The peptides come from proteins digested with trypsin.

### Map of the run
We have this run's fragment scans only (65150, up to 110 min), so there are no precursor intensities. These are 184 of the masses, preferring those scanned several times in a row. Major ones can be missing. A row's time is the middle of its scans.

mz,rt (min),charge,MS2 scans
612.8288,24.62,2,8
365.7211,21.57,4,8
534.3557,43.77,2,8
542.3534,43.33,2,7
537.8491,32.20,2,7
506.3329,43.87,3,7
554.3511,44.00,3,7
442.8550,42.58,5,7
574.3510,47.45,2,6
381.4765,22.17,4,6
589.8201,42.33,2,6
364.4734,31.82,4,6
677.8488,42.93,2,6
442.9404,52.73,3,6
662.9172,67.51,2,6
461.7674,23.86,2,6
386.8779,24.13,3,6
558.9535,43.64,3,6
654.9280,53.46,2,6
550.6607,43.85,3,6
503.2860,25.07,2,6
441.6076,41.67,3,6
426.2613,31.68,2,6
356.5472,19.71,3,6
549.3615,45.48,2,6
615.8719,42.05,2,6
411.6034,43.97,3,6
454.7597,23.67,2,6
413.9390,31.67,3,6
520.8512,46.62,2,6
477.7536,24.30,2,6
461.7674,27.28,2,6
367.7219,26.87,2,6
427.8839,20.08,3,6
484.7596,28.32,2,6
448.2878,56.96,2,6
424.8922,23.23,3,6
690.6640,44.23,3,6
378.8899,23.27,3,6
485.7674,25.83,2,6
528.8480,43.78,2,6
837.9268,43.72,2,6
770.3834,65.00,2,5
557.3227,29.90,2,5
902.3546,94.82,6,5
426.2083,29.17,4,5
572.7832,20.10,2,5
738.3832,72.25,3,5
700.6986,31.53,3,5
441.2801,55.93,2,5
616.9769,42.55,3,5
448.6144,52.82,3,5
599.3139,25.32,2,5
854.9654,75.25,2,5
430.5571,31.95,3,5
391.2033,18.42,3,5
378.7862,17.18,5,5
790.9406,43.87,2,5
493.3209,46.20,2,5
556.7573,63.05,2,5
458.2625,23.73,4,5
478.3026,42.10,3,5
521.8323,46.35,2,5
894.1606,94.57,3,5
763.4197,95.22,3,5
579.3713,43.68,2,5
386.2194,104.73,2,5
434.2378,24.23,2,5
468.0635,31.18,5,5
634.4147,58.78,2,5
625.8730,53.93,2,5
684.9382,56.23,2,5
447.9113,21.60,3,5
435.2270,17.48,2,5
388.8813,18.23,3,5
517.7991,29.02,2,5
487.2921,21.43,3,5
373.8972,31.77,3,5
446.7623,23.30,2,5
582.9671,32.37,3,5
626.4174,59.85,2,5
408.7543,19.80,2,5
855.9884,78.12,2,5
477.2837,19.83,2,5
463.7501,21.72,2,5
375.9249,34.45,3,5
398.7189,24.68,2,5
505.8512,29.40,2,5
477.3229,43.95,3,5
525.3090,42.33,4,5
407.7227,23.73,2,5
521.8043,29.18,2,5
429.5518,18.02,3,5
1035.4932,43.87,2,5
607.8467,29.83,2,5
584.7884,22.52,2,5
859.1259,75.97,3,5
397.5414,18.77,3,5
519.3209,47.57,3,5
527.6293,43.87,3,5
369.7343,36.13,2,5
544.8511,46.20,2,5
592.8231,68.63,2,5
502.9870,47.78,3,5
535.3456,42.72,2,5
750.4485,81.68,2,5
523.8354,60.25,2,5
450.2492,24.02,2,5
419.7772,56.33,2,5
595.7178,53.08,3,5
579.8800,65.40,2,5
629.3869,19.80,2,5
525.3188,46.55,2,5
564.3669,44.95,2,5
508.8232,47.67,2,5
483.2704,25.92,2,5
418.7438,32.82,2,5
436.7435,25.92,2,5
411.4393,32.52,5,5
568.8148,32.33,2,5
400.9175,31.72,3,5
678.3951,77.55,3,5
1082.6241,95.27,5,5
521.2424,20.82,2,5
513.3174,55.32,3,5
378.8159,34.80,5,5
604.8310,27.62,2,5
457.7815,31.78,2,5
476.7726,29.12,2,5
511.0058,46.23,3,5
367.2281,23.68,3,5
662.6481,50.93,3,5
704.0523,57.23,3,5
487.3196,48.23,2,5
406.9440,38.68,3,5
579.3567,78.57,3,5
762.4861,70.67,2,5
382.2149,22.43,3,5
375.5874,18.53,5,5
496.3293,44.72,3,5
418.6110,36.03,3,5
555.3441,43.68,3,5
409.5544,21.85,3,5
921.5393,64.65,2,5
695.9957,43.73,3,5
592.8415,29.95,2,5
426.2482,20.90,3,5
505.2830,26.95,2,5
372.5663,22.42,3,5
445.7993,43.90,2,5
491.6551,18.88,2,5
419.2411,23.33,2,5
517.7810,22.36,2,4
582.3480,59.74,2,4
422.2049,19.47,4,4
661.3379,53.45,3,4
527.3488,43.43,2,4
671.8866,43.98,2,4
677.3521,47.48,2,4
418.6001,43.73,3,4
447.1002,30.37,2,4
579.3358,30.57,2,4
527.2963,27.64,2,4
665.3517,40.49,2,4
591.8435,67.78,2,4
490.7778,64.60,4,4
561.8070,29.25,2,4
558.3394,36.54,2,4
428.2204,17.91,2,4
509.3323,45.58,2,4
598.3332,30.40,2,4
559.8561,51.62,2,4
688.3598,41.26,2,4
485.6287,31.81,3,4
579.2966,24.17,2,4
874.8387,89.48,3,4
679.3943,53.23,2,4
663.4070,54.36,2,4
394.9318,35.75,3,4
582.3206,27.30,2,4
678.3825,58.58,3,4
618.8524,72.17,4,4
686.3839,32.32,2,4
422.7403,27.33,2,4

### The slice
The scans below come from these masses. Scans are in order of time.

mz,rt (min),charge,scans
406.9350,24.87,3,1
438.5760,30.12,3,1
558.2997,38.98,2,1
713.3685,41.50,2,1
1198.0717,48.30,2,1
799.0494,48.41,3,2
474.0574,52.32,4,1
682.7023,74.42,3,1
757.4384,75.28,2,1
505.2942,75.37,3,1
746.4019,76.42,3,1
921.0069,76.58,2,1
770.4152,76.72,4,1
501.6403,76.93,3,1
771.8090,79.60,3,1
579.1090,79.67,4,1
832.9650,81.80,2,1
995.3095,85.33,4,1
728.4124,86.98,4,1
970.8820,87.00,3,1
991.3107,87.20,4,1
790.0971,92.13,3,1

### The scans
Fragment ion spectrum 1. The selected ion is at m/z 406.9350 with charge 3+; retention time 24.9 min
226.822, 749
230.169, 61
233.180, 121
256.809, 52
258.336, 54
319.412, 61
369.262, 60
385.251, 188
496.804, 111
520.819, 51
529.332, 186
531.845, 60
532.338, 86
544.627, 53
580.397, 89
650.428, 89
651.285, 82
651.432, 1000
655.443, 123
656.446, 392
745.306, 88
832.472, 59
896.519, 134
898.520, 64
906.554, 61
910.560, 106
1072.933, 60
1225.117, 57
What each peak is: nothing assigned
Candidate sequences: not identified

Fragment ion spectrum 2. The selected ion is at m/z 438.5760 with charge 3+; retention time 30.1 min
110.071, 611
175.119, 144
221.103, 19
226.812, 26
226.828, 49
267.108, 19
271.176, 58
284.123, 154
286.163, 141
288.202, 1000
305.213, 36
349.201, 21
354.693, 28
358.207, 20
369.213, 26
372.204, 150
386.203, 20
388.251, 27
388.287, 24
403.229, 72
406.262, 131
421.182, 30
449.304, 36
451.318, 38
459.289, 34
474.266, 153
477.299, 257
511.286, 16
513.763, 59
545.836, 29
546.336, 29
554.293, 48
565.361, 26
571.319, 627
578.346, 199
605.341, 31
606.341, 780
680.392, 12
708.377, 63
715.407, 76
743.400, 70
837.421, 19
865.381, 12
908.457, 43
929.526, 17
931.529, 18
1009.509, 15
What each peak is:
* 175.119 = y1 +R
* 288.202 = y2 +I
* 403.229 = y3 +D
* 474.266 = y4 +A
* 571.319 = y5 +P
* 286.163 = y5(2+)
* 708.377 = y6 +H
* 354.693 = y6(2+)
* 837.421 = y7 +E
* 908.457 = y8 +A
* 406.262 = b1 +[TMTpro]-T
* 477.299 = b2 +A
* 606.341 = b3 +E
* 743.400 = b4 +H
* 372.204 = b4(2+)
* 513.763 = b7(2+) +PAD
* 271.176 = y2-17
* 386.203 = y3-17
* 554.293 = y5-17
* 459.289 = b2-18
* 449.304 = a2
* 578.346 = a3
* 715.407 = a4
* 267.108 = EH internal
* 284.123 = PAD internal
* 421.182 = HPAD internal
* 110.071 = imm(H)
* 305.213 = cleaved tag
Candidate sequences:
1. [TMTpro]-TAEHPADIR (confidence 0.99)

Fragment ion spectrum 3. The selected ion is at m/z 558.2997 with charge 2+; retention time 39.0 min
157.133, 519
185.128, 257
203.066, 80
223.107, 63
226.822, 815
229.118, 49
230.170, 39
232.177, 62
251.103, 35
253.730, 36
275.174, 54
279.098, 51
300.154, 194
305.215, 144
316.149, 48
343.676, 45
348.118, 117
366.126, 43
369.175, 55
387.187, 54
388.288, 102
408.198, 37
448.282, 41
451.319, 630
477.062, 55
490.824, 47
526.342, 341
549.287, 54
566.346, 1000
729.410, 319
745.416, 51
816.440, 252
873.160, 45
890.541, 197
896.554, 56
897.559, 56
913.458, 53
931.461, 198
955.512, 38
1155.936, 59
What each peak is:
* 451.319 = y1 +K[TMTpro]
* 566.346 = y2 +D
* 729.410 = y3 +Y
* 816.440 = y4 +S
* 931.461 = y5 +D
* 185.128 = b2 +AL
* 300.154 = b3 +D
* 387.187 = b4 +S
* 913.458 = y5-18
* 369.175 = b4-18
* 157.133 = a2
* 549.287 = precursor-18(2+)
* 203.066 = DS internal
* 223.107 = SY-28 internal
* 229.118 = LD internal
* 251.103 = SY internal
* 279.098 = YD internal
* 316.149 = LDS internal
* 348.118 = DSY-18 internal
* 366.126 = DSY internal
* 305.215 = cleaved tag
Candidate sequences:
1. ALDSYDK[TMTpro] (confidence 0.99)

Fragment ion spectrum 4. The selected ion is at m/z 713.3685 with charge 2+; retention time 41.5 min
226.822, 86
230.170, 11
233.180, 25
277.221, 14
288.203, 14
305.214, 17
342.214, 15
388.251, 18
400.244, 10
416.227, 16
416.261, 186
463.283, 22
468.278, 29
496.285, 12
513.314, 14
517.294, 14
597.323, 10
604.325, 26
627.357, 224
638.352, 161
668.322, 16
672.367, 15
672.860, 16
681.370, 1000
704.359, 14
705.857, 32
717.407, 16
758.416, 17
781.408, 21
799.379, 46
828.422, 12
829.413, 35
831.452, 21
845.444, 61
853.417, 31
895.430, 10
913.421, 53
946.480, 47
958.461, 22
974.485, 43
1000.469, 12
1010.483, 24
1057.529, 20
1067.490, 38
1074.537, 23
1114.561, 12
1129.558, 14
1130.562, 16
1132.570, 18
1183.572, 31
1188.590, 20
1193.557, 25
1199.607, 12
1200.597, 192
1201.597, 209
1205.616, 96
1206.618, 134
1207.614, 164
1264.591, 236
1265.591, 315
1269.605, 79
What each peak is:
* 416.261 = y4
* 513.314 = y5 +P
* 627.357 = y7 +GG
* 829.413 = y9 +SD
* 958.461 = y10 +E
* 468.278 = b1 +[TMTpro]-Y
* 597.323 = b2 +E
* 799.379 = b4 +SD
* 913.421 = b6 +GG
* 1010.483 = b7 +P
* 1067.490 = b8 +G
* 342.214 = y3-17
* 496.285 = y5-17
* 704.359 = precursor-18(2+)
* 305.214 = cleaved tag
Candidate sequences:
1. [TMTpro]-YESDGGPGIAR (confidence 0.99)

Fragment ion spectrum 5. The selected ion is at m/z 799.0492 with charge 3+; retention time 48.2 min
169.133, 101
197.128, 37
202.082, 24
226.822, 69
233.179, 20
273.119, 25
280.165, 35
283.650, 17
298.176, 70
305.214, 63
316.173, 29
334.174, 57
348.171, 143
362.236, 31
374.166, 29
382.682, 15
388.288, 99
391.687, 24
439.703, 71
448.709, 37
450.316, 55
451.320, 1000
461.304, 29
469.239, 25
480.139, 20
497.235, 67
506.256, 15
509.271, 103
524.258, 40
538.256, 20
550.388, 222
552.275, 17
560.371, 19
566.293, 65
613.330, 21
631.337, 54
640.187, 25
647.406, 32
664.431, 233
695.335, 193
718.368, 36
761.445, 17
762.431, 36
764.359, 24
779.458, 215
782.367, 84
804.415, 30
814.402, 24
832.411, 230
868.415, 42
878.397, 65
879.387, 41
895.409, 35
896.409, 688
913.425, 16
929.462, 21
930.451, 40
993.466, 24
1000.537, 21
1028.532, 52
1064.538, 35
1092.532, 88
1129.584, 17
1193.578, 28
What each peak is:
* 451.320 = y1 +K[TMTpro]
* 550.388 = y2 +V
* 664.431 = y3 +N
* 779.458 = y4 +D
* 930.451 = y5 +C[Trioxidation]
* 362.236 = b1 +[TMTpro]-G
* 509.271 = b2 +M[Oxidation]
* 566.293 = b3 +G
* 695.335 = b4 +E
* 782.367 = b5 +S
* 896.409 = b6 +N
* 993.466 = b7 +P
* 1092.532 = b8 +V
* 1193.578 = b9 +T
* 647.406 = y3-17
* 761.445 = y4-18
* 762.431 = y4-17
* 913.425 = y5-17
* 631.337 = b4-64
* 718.368 = b5-64
* 764.359 = b5-18
* 832.411 = b6-64
* 878.397 = b6-18
* 879.387 = b6-17
* 929.462 = b7-64
* 1028.532 = b8-64
* 1129.584 = b9-64
* 868.415 = a6
* 1064.538 = a8
* 169.133 = PV-28 internal
* 197.128 = PV internal
* 202.082 = SN internal
* 273.119 = TGN internal
* 280.165 = PVT-18 internal
* 298.176 = PVT internal
* 374.166 = TGNT internal
* 469.239 = PVTGN internal
* 480.139 = C[Trioxidation]DNV internal
* 305.214 = cleaved tag
Candidate sequences:
1. [TMTpro]-GM[Oxidation]GESNPVTGNTC[Trioxidation]DNVK[TMTpro] (confidence 0.90)

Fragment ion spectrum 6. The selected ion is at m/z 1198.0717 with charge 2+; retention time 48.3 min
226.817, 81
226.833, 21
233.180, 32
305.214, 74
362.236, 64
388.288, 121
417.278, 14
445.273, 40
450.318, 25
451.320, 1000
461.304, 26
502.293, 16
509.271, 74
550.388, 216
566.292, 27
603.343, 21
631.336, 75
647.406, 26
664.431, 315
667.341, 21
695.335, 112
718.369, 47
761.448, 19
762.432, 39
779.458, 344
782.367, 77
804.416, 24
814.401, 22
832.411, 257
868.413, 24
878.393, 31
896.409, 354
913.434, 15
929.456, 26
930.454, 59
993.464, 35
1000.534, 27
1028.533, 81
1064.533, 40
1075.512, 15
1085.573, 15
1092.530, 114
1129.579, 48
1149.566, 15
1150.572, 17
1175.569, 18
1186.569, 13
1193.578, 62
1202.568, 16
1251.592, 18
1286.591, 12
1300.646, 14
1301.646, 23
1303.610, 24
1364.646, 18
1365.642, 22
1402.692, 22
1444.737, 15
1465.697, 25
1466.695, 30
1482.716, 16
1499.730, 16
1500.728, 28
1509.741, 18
The same neutral mass as scan 5, in a different charge state and at about the same time. Shared peaks include scan 5's b7, b8, b9, y1, y2, y3, y4 and y5.
What each peak is:
* 451.320 = y1 +K[TMTpro]
* 550.388 = y2 +V
* 664.431 = y3 +N
* 779.458 = y4 +D
* 930.454 = y5 +C[Trioxidation]
* 1202.568 = y8 +GNT
* 1303.610 = y9 +T
* 1402.692 = y10 +V
* 1499.730 = y11 +P
* 362.236 = b1 +[TMTpro]-G
* 509.271 = b2 +M[Oxidation]
* 566.292 = b3 +G
* 695.335 = b4 +E
* 782.367 = b5 +S
* 896.409 = b6 +N
* 993.464 = b7 +P
* 1092.530 = b8 +V
* 1193.578 = b9 +T
* 1364.646 = b11 +GN
* 1465.697 = b12 +T
* 647.406 = y3-17
* 761.448 = y4-18
* 762.432 = y4-17
* 913.434 = y5-17
* 1286.591 = y9-17
* 1482.716 = y11-17
* 445.273 = b2-64
* 502.293 = b3-64
* 631.336 = b4-64
* 718.369 = b5-64
* 832.411 = b6-64
* 878.393 = b6-18
* 1028.533 = b8-64
* 1075.512 = b8-17
* 1129.579 = b9-64
* 1175.569 = b9-18
* 1300.646 = b11-64
* 667.341 = a4
* 868.413 = a6
* 1064.533 = a8
* 305.214 = cleaved tag
* 1365.642 = b11 isotope
* 1466.695 = b12 isotope
* 1500.728 = y11 isotope
Candidate sequences:
1. [TMTpro]-GM[Oxidation]GESNPVTGNTC[Trioxidation]DNVK[TMTpro] (confidence 0.90)

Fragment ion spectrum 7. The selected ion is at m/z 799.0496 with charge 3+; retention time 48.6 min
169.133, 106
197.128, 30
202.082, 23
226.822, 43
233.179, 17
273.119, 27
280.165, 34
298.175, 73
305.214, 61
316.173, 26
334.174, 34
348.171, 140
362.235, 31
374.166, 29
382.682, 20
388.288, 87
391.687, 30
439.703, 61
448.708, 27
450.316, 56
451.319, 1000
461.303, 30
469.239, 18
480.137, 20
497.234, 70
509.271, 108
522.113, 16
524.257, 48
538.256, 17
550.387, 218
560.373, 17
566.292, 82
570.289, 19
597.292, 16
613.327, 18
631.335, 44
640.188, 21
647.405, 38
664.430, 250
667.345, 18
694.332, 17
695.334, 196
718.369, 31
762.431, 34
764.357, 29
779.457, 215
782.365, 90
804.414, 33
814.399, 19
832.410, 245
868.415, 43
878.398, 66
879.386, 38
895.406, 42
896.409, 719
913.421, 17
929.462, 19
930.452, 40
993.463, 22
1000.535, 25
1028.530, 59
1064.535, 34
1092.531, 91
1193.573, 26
The same precursor as scan 5 and at about the same time. The peaks in common include scan 5's b7, b8, b9, y1, y2, y3, y4 and y5.
What each peak is:
* 451.319 = y1 +K[TMTpro]
* 550.387 = y2 +V
* 664.430 = y3 +N
* 779.457 = y4 +D
* 930.452 = y5 +C[Trioxidation]
* 362.235 = b1 +[TMTpro]-G
* 509.271 = b2 +M[Oxidation]
* 566.292 = b3 +G
* 695.334 = b4 +E
* 782.365 = b5 +S
* 896.409 = b6 +N
* 993.463 = b7 +P
* 1092.531 = b8 +V
* 1193.573 = b9 +T
* 647.405 = y3-17
* 762.431 = y4-17
* 913.421 = y5-17
* 631.335 = b4-64
* 718.369 = b5-64
* 764.357 = b5-18
* 832.410 = b6-64
* 878.398 = b6-18
* 879.386 = b6-17
* 929.462 = b7-64
* 1028.530 = b8-64
* 868.415 = a6
* 1064.535 = a8
* 169.133 = PV-28 internal
* 197.128 = PV internal
* 202.082 = SN internal
* 273.119 = TGN internal
* 280.165 = PVT-18 internal
* 298.175 = PVT internal
* 374.166 = TGNT internal
* 469.239 = PVTGN internal
* 480.137 = C[Trioxidation]DNV internal
* 570.289 = PVTGNT internal
* 305.214 = cleaved tag
Candidate sequences:
1. [TMTpro]-GM[Oxidation]GESNPVTGNTC[Trioxidation]DNVK[TMTpro] (confidence 0.90)

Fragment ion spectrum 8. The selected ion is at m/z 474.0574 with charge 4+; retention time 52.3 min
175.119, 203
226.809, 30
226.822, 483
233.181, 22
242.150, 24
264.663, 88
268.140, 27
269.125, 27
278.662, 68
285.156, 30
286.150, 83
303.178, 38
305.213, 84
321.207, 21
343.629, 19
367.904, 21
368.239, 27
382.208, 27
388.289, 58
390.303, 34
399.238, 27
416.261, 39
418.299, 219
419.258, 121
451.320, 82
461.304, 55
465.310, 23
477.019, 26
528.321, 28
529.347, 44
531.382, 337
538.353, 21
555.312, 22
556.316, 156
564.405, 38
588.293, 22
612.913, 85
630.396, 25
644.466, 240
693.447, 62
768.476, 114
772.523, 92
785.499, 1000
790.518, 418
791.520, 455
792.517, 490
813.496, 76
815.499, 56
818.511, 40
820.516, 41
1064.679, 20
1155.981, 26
What each peak is:
* 451.320 = y1 +K[TMTpro]
* 564.405 = y2 +L
* 693.447 = y3 +E
* 792.517 = y4 +V
* 612.913 = y5(2+) +K[TMTpro]
* 419.258 = b1 +[TMTpro]-N
* 556.316 = b2 +H
* 278.662 = b2(2+)
* 367.904 = b4(3+) +IK[TMTpro]
* 528.321 = a2
* 305.213 = cleaved tag
* 368.239 = b4(3+) isotope
Candidate sequences:
1. [TMTpro]-NHIK[TMTpro]VELK[TMTpro] (confidence 0.99)

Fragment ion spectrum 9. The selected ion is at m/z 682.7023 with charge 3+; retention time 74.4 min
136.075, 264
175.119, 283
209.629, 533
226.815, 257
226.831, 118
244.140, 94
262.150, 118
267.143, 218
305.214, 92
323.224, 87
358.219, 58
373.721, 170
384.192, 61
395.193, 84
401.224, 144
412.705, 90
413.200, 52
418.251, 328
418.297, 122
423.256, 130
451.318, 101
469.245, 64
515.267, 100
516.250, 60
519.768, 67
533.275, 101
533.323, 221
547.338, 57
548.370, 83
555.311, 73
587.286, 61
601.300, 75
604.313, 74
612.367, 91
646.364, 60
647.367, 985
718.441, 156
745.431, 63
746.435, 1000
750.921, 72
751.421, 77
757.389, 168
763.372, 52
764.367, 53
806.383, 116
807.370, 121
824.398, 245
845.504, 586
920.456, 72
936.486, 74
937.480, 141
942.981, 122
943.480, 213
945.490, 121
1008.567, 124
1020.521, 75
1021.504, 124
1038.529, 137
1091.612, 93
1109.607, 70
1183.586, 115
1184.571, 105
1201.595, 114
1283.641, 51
What each peak is:
* 175.119 = y1 +R
* 418.251 = y3 +SR
* 209.629 = y3(2+)
* 533.275 = y4 +N[Deamidated]
* 267.143 = y4(2+)
* 604.313 = y5 +A
* 384.192 = y6(2+) +Y
* 824.398 = y7 +G
* 412.705 = y7(2+)
* 937.480 = y8 +L
* 469.245 = y8(2+)
* 1038.529 = y9 +T
* 519.768 = y9(2+)
* 1201.595 = y10 +Y
* 601.300 = y10(2+)
* 757.389 = y13(2+) +NVV
* 418.297 = b1 +[TMTpro]-L
* 533.323 = b2 +D
* 647.367 = b3 +N
* 746.435 = b4 +V
* 845.504 = b5 +V
* 1008.567 = b6 +Y
* 1109.607 = b7 +T
* 936.486 = b14(2+)
* 401.224 = y3-17
* 515.267 = y4-18
* 516.250 = y4-17
* 587.286 = y5-17
* 806.383 = y7-18
* 807.370 = y7-17
* 920.456 = y8-17
* 1020.521 = y9-18
* 1021.504 = y9-17
* 1183.586 = y10-18
* 1184.571 = y10-17
* 1283.641 = y11-17
* 1091.612 = b7-18
* 718.441 = a4
* 244.140 = SR internal
* 136.075 = imm(Y)
* 305.214 = cleaved tag
Candidate sequences:
1. [TMTpro]-LDNVVYTLGYAN[Deamidated]SRR (confidence 0.99)

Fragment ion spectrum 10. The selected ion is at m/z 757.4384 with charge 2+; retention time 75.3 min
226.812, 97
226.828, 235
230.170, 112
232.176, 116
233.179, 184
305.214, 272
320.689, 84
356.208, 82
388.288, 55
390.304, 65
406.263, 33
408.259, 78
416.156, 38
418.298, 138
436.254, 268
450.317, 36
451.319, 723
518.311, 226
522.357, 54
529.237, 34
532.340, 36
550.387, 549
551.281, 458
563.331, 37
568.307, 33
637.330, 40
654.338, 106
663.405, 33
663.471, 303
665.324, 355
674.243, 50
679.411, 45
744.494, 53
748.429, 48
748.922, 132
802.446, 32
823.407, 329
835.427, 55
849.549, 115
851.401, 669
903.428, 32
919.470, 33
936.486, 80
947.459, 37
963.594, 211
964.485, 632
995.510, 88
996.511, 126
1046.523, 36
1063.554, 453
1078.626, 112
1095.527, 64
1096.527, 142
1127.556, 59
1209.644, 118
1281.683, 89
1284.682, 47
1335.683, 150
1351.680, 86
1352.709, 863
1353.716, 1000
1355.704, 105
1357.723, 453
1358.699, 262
What each peak is:
* 451.319 = y1 +K[TMTpro]
* 550.387 = y2 +V
* 663.471 = y3 +I
* 849.549 = y4 +W
* 963.594 = y5 +N
* 1078.626 = y6 +D
* 436.254 = b1 +[TMTpro]-M
* 551.281 = b2 +D
* 665.324 = b3 +N
* 851.401 = b4 +W
* 964.485 = b5 +I
* 1063.554 = b6 +V
* 947.459 = b5-17
* 1046.523 = b6-17
* 408.259 = a1
* 637.330 = a3
* 823.407 = a4
* 936.486 = a5
* 748.429 = precursor-18(2+)
* 748.922 = precursor-17(2+)
* 416.156 = DNW internal
* 529.237 = DNWI internal
* 305.214 = cleaved tag
Candidate sequences:
1. [TMTpro]-MDNWIVK[TMTpro] (confidence 0.99)
Likely interfering peptide: [TMTpro]-LGGFGSGDMLVR, 2+, precursor 756.91. Ions: y4 518.311, b3 532.340, b4 679.411, b8 995.510, y11 1095.527

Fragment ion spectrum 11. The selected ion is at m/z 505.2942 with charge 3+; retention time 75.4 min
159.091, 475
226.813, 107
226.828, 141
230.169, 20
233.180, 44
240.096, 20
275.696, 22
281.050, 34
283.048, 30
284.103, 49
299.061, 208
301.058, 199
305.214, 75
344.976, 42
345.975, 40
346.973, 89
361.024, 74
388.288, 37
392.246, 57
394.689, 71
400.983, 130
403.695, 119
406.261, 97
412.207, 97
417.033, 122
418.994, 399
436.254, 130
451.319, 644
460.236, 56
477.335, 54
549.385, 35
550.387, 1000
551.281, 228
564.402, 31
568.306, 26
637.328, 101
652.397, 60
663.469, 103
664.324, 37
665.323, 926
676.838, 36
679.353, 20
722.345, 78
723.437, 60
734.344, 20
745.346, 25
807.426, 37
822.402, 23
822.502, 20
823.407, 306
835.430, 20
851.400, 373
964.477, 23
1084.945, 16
Same neutral mass as scan 10, in a different charge state and at about the same time. The peaks in common include that scan's b1, b2, b3, b4, b5, y1, y2 and y3.
What each peak is:
* 451.319 = y1 +K[TMTpro]
* 550.387 = y2 +V
* 275.696 = y2(2+)
* 663.469 = y3 +I
* 436.254 = b1 +[TMTpro]-M
* 551.281 = b2 +D
* 665.323 = b3 +N
* 851.400 = b4 +W
* 964.477 = b5 +I
* 637.328 = a3
* 823.407 = a4
* 159.091 = imm(W)
* 305.214 = cleaved tag
Candidate sequences:
1. [TMTpro]-MDNWIVK[TMTpro] (confidence 0.98)

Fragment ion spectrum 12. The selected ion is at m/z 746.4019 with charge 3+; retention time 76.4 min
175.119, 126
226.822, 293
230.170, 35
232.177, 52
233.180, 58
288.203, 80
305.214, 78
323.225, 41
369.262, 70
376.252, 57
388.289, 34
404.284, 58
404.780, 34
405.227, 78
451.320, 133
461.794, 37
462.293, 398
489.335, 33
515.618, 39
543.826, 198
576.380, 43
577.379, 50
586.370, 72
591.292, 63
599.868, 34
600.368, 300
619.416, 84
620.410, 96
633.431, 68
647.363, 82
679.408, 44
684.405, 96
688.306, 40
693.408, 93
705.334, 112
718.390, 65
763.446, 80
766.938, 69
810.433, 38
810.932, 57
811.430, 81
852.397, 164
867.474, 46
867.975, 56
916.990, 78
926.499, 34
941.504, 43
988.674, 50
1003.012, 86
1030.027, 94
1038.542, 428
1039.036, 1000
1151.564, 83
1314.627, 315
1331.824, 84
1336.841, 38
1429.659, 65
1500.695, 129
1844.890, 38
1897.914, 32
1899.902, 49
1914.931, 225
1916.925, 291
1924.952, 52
What each peak is:
* 175.119 = y1 +R
* 405.227 = y3 +MV
* 591.292 = y5 +GE
* 705.334 = y6 +N
* 852.397 = y7 +F
* 1151.564 = y9 +IW
* 1314.627 = y10 +Y
* 1429.659 = y11 +D
* 1500.695 = y12 +A
* 369.262 = b1(2+) +[TMTpro]-K[TMTpro]
* 404.780 = b2(2+) +A
* 462.293 = b3(2+) +D
* 543.826 = b4(2+) +Y
* 600.368 = b5(2+) +I
* 693.408 = b6(2+) +W
* 766.938 = b7(2+) +F
* 916.990 = b10(2+) +NGE
* 688.306 = y6-17
* 684.405 = b6-18(2+)
* 305.214 = cleaved tag
Candidate sequences:
1. [TMTpro]-K[TMTpro]ADYIWFNGEMVR (confidence 0.99)

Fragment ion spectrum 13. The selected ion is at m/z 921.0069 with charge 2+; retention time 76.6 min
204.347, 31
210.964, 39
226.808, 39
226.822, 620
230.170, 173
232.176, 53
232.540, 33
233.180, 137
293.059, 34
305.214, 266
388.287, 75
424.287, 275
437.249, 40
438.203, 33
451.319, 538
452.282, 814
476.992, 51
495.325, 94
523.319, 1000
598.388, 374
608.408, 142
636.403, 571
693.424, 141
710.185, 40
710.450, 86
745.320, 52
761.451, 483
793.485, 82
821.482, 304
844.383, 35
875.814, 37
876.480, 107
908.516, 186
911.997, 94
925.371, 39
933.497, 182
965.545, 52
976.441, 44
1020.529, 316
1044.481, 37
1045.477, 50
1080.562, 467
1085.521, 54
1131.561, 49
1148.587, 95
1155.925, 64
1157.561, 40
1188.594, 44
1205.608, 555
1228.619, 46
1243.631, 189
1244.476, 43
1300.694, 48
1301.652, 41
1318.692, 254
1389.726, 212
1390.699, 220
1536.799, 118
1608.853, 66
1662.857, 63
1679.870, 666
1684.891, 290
What each peak is:
* 451.319 = y1 +K[TMTpro]
* 598.388 = y2 +F
* 761.451 = y3 +Y
* 876.480 = y4 +D
* 933.497 = y5 +G
* 1020.529 = y6 +S
* 1148.587 = y7 +Q
* 1205.608 = y8 +G
* 1318.692 = y9 +I
* 1389.726 = y10 +A
* 452.282 = b1 +[TMTpro]-F
* 523.319 = b2 +A
* 636.403 = b3 +I
* 693.424 = b4 +G
* 821.482 = b5 +Q
* 908.516 = b6 +S
* 965.545 = b7 +G
* 1080.562 = b8 +D
* 1243.631 = b9 +Y
* 1390.699 = b10 +F
* 1131.561 = y7-17
* 1188.594 = y8-17
* 1300.694 = y9-18
* 424.287 = a1
* 495.325 = a2
* 608.408 = a3
* 793.485 = a5
* 911.997 = precursor-18(2+)
* 305.214 = cleaved tag
Candidate sequences:
1. [TMTpro]-FAIGQSGDYFK[TMTpro] (confidence 0.99)

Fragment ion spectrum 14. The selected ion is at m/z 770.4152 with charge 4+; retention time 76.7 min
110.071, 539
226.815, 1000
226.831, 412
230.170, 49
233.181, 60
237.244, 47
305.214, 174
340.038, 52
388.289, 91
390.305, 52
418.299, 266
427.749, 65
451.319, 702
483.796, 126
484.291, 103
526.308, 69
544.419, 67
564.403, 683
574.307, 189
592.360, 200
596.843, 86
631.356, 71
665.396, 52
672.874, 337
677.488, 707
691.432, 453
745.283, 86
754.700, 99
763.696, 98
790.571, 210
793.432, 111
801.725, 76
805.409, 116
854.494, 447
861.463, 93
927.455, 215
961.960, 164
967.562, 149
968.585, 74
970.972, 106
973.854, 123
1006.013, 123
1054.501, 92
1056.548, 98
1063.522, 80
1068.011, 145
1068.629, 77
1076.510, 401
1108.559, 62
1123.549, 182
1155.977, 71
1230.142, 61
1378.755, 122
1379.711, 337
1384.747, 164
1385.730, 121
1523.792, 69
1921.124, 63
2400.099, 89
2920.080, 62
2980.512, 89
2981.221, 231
What each peak is:
* 451.319 = y1 +K[TMTpro]
* 564.403 = y2 +L
* 677.488 = y3 +I
* 790.571 = y4 +L
* 861.463 = y12(2+)
* 1006.013 = y15(2+) +GTM
* 1056.548 = y16(2+) +T
* 418.299 = b1 +[TMTpro]-L
* 592.360 = b3 +SS
* 691.432 = b4 +V
* 854.494 = b5 +Y
* 1068.629 = b7 +LT
* 805.409 = b12(2+)
* 927.455 = b14(2+) +ED
* 970.972 = b15(2+) +S
* 1076.510 = b17(2+) +PN
* 763.696 = b18(3+) +H
* 961.960 = b15-18(2+)
* 1068.011 = b17-17(2+)
* 390.305 = a1
* 110.071 = imm(H)
* 305.214 = cleaved tag
Candidate sequences:
1. [TMTpro]-LSSVYLTGTMHDEDSPNHLILK[TMTpro] (confidence 0.99)

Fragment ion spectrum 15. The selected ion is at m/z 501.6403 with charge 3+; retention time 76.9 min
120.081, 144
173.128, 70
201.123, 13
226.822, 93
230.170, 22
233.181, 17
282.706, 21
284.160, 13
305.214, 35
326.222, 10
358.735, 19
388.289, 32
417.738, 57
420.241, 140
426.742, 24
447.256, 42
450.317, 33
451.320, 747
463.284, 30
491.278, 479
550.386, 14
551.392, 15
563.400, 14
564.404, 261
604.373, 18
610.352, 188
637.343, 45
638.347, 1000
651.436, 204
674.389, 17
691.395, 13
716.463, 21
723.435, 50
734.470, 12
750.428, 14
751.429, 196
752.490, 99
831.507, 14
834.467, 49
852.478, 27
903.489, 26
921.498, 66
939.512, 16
What each peak is:
* 451.320 = y1 +K[TMTpro]
* 564.404 = y2 +L
* 282.706 = y2(2+)
* 651.436 = y3 +S
* 326.222 = y3(2+)
* 752.490 = y4 +T
* 420.241 = b1 +[TMTpro]-D
* 491.278 = b2 +A
* 638.347 = b3 +F
* 751.429 = b4 +L
* 852.478 = b5 +T
* 939.512 = b6 +S
* 734.470 = y4-18
* 834.467 = b5-18
* 921.498 = b6-18
* 463.284 = a2
* 610.352 = a3
* 723.435 = a4
* 173.128 = SL-28 internal
* 201.123 = SL internal
* 120.081 = imm(F)
* 305.214 = cleaved tag
Candidate sequences:
1. [TMTpro]-DAFLTSLK[TMTpro] (confidence 0.99)

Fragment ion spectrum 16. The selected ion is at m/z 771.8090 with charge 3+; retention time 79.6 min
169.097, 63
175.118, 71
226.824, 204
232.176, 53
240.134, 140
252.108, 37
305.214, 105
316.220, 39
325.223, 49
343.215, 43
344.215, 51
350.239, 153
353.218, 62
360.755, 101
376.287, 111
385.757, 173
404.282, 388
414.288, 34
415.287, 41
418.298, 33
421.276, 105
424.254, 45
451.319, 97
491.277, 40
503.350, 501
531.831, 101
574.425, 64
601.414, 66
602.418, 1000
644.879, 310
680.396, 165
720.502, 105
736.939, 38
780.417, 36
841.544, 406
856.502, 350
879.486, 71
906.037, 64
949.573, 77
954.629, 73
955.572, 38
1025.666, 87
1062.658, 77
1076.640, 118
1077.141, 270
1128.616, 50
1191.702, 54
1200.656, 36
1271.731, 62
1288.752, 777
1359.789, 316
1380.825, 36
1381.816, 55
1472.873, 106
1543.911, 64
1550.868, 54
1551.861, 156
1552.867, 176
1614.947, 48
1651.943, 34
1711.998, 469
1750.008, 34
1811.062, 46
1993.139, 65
What each peak is:
* 175.118 = y1 +R
* 720.502 = y3 +K[TMTpro]I
* 360.755 = y3(2+)
* 949.573 = y5 +ND
* 1062.658 = y6 +I
* 531.831 = y6(2+)
* 1191.702 = y7 +E
* 1288.752 = y8 +P
* 644.879 = y8(2+)
* 1359.789 = y9 +A
* 680.396 = y9(2+)
* 1472.873 = y10 +I
* 736.939 = y10(2+)
* 1543.911 = y11 +A
* 1614.947 = y12 +A
* 1711.998 = y13 +P
* 856.502 = y13(2+)
* 1811.062 = y14 +V
* 906.037 = y14(2+)
* 955.572 = y15(2+) +V
* 404.282 = b1 +[TMTpro]-V
* 503.350 = b2 +V
* 602.418 = b3 +V
* 841.544 = b6 +PAA
* 954.629 = b7 +I
* 1025.666 = b8 +A
* 1271.731 = y8-17
* 376.287 = a1
* 574.425 = a3
* 169.097 = PA internal
* 240.134 = PAA internal
* 353.218 = PAAI internal
* 424.254 = PAAIA internal
* 305.214 = cleaved tag
Candidate sequences:
1. [TMTpro]-VVVPAAIAPEINDK[TMTpro]IR (confidence 0.99)

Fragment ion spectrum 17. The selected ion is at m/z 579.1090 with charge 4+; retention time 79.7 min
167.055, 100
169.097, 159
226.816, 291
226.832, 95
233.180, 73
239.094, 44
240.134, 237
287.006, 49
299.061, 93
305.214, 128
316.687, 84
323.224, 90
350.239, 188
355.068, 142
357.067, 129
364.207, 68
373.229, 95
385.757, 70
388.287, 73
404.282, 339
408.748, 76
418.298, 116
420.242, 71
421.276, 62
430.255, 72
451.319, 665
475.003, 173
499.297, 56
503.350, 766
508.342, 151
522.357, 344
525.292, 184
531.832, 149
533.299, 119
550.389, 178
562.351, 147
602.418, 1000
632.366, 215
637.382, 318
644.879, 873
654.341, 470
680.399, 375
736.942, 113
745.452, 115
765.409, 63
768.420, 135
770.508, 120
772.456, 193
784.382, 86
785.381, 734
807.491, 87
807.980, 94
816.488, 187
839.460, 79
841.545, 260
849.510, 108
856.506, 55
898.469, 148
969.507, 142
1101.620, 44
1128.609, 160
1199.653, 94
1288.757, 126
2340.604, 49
Same neutral mass as scan 16, in a different charge state and at about the same time. The peaks in common include that scan's b3, b6, y6(2+), y8, y8(2+), y9(2+), y10(2+) and y13(2+).
What each peak is:
* 531.832 = y6(2+)
* 1288.757 = y8 +PE
* 644.879 = y8(2+)
* 430.255 = y8(3+)
* 680.399 = y9(2+) +A
* 736.942 = y10(2+) +I
* 772.456 = y11(2+) +A
* 807.980 = y12(2+) +A
* 856.506 = y13(2+) +P
* 637.382 = y15(3+) +VV
* 404.282 = b1 +[TMTpro]-V
* 503.350 = b2 +V
* 602.418 = b3 +V
* 770.508 = b5 +PA
* 841.545 = b6 +A
* 240.134 = PAA internal
* 305.214 = cleaved tag
Candidate sequences:
1. [TMTpro]-VVVPAAIAPEINDK[TMTpro]IR (confidence 0.99)
Likely interfering peptide: [TMTpro]-NNVLALGDLAK[TMTpro], 3+, precursor 579.36. Ions: y1 451.319, y2 522.357, b2 533.299, b3 632.366, b4 745.452, y5 807.491, b5 816.488, b8 1101.620

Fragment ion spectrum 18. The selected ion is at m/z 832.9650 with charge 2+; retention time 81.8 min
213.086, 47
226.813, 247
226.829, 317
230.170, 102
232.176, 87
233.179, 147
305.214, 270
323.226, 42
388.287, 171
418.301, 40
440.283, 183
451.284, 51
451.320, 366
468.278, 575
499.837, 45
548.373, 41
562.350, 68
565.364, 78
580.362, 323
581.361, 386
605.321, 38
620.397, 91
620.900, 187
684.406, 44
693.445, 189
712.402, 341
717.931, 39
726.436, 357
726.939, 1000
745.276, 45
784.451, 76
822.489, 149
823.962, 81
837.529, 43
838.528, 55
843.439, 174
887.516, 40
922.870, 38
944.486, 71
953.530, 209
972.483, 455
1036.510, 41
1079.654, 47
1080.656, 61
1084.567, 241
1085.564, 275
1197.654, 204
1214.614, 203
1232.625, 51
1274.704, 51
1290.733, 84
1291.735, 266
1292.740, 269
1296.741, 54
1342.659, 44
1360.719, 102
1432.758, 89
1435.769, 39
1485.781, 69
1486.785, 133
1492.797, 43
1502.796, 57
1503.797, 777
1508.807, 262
What each peak is:
* 451.320 = y1 +K[TMTpro]
* 580.362 = y2 +E
* 693.445 = y3 +I
* 822.489 = y4 +E
* 953.530 = y5 +M
* 1084.567 = y6 +M
* 1197.654 = y7 +L
* 468.278 = b1 +[TMTpro]-Y
* 581.361 = b2 +L
* 712.402 = b3 +M
* 843.439 = b4 +M
* 972.483 = b5 +E
* 1085.564 = b6 +I
* 1214.614 = b7 +E
* 562.350 = y2-18
* 440.283 = a1
* 684.406 = a3
* 944.486 = a5
* 823.962 = precursor-18(2+)
* 305.214 = cleaved tag
Candidate sequences:
1. [TMTpro]-YLMMEIEK[TMTpro] (confidence 0.99)

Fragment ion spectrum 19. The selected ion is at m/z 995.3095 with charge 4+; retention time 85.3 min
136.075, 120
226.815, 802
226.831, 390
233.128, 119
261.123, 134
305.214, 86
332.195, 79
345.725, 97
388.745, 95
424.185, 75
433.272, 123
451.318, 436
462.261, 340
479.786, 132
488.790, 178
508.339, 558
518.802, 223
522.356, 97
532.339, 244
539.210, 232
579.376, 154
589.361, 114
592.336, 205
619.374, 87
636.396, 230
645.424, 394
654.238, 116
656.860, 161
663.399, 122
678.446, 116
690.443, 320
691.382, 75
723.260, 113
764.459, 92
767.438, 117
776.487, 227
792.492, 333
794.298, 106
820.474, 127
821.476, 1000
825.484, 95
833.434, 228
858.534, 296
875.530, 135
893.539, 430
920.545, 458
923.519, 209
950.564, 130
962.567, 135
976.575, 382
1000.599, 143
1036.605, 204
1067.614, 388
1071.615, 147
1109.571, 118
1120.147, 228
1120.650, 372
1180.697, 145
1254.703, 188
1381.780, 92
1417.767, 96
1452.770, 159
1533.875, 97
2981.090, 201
What each peak is:
* 451.318 = y1 +K[TMTpro]
* 522.356 = y2 +A
* 690.443 = y4 +PA
* 345.725 = y4(2+)
* 858.534 = y6 +PA
* 1000.599 = y8 +AA
* 1071.615 = y17(2+)
* 1120.147 = y18(2+) +P
* 663.399 = b4
* 776.487 = b5 +I
* 923.519 = b6 +M[Oxidation]
* 1036.605 = b7 +I
* 592.336 = y10-17(2+)
* 305.214 = cleaved tag
* 1120.650 = y18(2+) isotope
Candidate sequences:
1. [TMTpro]-TGSLIM[Oxidation]IFEVEGAAPAAAPAK[TMTpro]QEAAAPAPAAK[TMTpro] (confidence 0.90)

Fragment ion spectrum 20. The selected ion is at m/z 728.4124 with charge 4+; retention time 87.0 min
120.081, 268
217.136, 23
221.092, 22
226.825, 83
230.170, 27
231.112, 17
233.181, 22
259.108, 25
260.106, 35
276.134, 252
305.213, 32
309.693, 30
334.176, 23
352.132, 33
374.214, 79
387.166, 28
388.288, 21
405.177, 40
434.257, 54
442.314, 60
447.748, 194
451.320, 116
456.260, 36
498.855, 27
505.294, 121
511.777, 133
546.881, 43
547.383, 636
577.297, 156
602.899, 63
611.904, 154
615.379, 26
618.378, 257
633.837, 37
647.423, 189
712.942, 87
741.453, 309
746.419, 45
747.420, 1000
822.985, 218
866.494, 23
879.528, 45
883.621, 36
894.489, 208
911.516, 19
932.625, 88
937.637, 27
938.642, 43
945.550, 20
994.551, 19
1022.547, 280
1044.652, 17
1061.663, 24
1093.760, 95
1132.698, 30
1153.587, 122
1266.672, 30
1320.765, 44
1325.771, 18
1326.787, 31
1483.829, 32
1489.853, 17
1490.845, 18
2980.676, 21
What each peak is:
* 451.320 = y1 +K[TMTpro]
* 883.621 = y2 +K[TMTpro]
* 442.314 = y2(2+)
* 498.855 = y3(2+) +I
* 1093.760 = y4 +P
* 547.383 = y4(2+)
* 611.904 = y5(2+) +E
* 647.423 = y6(2+) +A
* 712.942 = y7(2+) +M
* 741.453 = y8(2+) +G
* 822.985 = y9(2+) +Y
* 879.528 = y10(2+) +L
* 434.257 = b1 +[TMTpro]-E
* 505.294 = b2 +A
* 618.378 = b3 +L
* 747.420 = b4 +E
* 894.489 = b5 +F
* 1022.547 = b6 +Q
* 1153.587 = b7 +M
* 1266.672 = b8 +L
* 602.899 = y5-18(2+)
* 866.494 = a5
* 994.551 = a6
* 221.092 = YG internal
* 260.106 = QM internal
* 276.134 = FQ internal
* 334.176 = LYG internal
* 352.132 = YGM internal
* 387.166 = EFQ-18 internal
* 405.177 = EFQ internal
* 120.081 = imm(F)
* 305.213 = cleaved tag
Candidate sequences:
1. [TMTpro]-EALEFQMLYGMAEPIK[TMTpro]K[TMTpro] (confidence 0.99)

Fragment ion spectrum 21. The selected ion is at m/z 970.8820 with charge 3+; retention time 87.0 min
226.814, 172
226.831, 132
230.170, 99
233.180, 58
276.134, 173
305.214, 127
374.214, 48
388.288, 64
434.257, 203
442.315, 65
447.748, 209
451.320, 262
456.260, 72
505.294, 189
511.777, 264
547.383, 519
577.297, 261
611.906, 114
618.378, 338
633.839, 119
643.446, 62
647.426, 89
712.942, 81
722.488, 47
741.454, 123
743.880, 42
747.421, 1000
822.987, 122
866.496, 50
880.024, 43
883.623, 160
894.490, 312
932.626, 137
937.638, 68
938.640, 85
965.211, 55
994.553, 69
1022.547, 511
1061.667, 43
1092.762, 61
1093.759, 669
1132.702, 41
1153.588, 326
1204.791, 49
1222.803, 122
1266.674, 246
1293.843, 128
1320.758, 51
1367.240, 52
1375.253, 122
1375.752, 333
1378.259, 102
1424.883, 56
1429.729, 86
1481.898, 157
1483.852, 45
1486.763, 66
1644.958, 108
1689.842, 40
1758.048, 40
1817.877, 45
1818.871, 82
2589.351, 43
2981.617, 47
The same neutral mass as scan 20, at another charge and at about the same time. Recurring here: scan 20's y2(2+), y4, y4(2+), y5(2+), y6(2+), y7(2+), y8(2+) and y9(2+).
What each peak is:
* 451.320 = y1 +K[TMTpro]
* 883.623 = y2 +K[TMTpro]
* 442.315 = y2(2+)
* 1093.759 = y4 +PI
* 547.383 = y4(2+)
* 1222.803 = y5 +E
* 611.906 = y5(2+)
* 1293.843 = y6 +A
* 647.426 = y6(2+)
* 1424.883 = y7 +M
* 712.942 = y7(2+)
* 1481.898 = y8 +G
* 741.454 = y8(2+)
* 1644.958 = y9 +Y
* 822.987 = y9(2+)
* 1758.048 = y10 +L
* 434.257 = b1 +[TMTpro]-E
* 505.294 = b2 +A
* 618.378 = b3 +L
* 747.421 = b4 +E
* 894.490 = b5 +F
* 1022.547 = b6 +Q
* 1153.588 = b7 +M
* 1266.674 = b8 +L
* 1429.729 = b9 +Y
* 1486.763 = b10 +G
* 1817.877 = b13 +MAE
* 1204.791 = y5-18
* 866.496 = a5
* 994.553 = a6
* 965.211 = precursor-17(3+)
* 276.134 = FQ internal
* 643.446 = PIK[TMTpro] internal
* 305.214 = cleaved tag
* 1818.871 = b13 isotope
Candidate sequences:
1. [TMTpro]-EALEFQMLYGMAEPIK[TMTpro]K[TMTpro] (confidence 0.99)

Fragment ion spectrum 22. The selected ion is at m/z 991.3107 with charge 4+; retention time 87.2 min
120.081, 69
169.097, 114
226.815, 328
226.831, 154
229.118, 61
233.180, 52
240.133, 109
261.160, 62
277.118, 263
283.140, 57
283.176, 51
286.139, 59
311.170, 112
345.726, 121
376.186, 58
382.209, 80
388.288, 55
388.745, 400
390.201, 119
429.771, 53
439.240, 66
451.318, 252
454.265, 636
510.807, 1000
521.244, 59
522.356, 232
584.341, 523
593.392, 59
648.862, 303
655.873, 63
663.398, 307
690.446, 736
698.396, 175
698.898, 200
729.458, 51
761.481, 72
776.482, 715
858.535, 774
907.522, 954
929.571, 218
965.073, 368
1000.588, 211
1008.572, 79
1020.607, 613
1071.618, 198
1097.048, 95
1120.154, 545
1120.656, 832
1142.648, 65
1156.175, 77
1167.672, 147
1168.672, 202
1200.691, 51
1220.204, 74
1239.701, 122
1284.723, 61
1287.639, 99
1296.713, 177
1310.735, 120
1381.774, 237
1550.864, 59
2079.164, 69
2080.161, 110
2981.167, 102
Relative to scan 19, the neutral mass is about 16.00 Da lighter. Recurring here: that scan's b5, y1, y2, y4, y4(2+), y6, y17(2+) and y18(2+). Moved by the same mass: that scan's b6 to 907.522, b7 to 1020.607.
What each peak is:
* 451.318 = y1 +K[TMTpro]
* 522.356 = y2 +A
* 593.392 = y3 +A
* 690.446 = y4 +P
* 345.726 = y4(2+)
* 761.481 = y5 +A
* 858.535 = y6 +P
* 429.771 = y6(2+)
* 929.571 = y7 +A
* 1200.691 = y10 +EAA
* 965.073 = y14(2+)
* 1000.588 = y15(2+) +A
* 1071.618 = y17(2+) +AA
* 1120.154 = y18(2+) +P
* 663.398 = b4
* 776.482 = b5 +I
* 907.522 = b6 +M
* 1020.607 = b7 +I
* 1167.672 = b8 +F
* 1296.713 = b9 +E
* 1381.774 = b22(2+)
* 1310.735 = y11-18
* 655.873 = y11-18(2+)
* 169.097 = AP internal
* 229.118 = EV internal
* 240.133 = AAP internal
* 261.160 = IF internal
* 277.118 = FE internal
* 286.139 = VEG internal
* 311.170 = AAPA internal
* 376.186 = FEV internal
* 390.201 = IFE internal
* 521.244 = MIFE internal
* 729.458 = PAK[TMTpro]Q internal
* 120.081 = imm(F)
* 1120.656 = y18(2+) isotope
* 1168.672 = b8 isotope
Candidate sequences:
1. [TMTpro]-TGSLIMIFEVEGAAPAAAPAK[TMTpro]QEAAAPAPAAK[TMTpro] (confidence 0.99)

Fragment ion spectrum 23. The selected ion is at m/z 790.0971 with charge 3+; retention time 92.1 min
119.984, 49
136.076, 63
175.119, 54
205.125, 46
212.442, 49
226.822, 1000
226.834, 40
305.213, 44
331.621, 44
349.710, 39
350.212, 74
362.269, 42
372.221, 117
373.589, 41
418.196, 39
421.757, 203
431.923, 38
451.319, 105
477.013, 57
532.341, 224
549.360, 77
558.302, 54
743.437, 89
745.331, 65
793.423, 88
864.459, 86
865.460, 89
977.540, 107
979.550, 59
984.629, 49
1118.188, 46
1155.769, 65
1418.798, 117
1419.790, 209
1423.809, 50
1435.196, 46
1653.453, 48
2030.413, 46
What each peak is:
* 175.119 = y1 +R
* 793.423 = y7
* 864.459 = y8 +A
* 977.540 = y9 +L
* 532.341 = b2 +[TMTpro]-LN
* 743.437 = b4 +PN
* 136.076 = imm(Y)
* 305.213 = cleaved tag
* 865.460 = y8 isotope
Candidate sequences:
1. [TMTpro]-LNPNVADSYILAAEVFTAR (confidence 0.90)

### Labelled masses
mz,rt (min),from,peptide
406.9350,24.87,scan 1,unlabelled
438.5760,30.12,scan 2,[TMTpro]-TAEHPADIR
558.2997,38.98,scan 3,ALDSYDK[TMTpro]
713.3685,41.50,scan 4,[TMTpro]-YESDGGPGIAR
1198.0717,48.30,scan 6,[TMTpro]-GM[Oxidation]GESNPVTGNTC[Trioxidation]DNVK[TMTpro]
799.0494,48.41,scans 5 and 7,[TMTpro]-GM[Oxidation]GESNPVTGNTC[Trioxidation]DNVK[TMTpro]
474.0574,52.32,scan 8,[TMTpro]-NHIK[TMTpro]VELK[TMTpro]
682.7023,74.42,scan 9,[TMTpro]-LDNVVYTLGYAN[Deamidated]SRR
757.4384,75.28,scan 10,[TMTpro]-MDNWIVK[TMTpro]
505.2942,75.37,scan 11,[TMTpro]-MDNWIVK[TMTpro]
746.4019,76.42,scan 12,[TMTpro]-K[TMTpro]ADYIWFNGEMVR
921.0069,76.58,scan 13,[TMTpro]-FAIGQSGDYFK[TMTpro]
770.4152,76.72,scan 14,[TMTpro]-LSSVYLTGTMHDEDSPNHLILK[TMTpro]
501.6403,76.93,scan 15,[TMTpro]-DAFLTSLK[TMTpro]
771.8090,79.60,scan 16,[TMTpro]-VVVPAAIAPEINDK[TMTpro]IR
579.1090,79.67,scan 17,[TMTpro]-VVVPAAIAPEINDK[TMTpro]IR
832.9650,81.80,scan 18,[TMTpro]-YLMMEIEK[TMTpro]
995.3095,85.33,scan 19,[TMTpro]-TGSLIM[Oxidation]IFEVEGAAPAAAPAK[TMTpro]QEAAAPAPAAK[TMTpro]
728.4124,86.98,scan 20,[TMTpro]-EALEFQMLYGMAEPIK[TMTpro]K[TMTpro]
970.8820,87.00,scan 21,[TMTpro]-EALEFQMLYGMAEPIK[TMTpro]K[TMTpro]
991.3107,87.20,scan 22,[TMTpro]-TGSLIMIFEVEGAAPAAAPAK[TMTpro]QEAAAPAPAAK[TMTpro]
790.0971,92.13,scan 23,[TMTpro]-LNPNVADSYILAAEVFTAR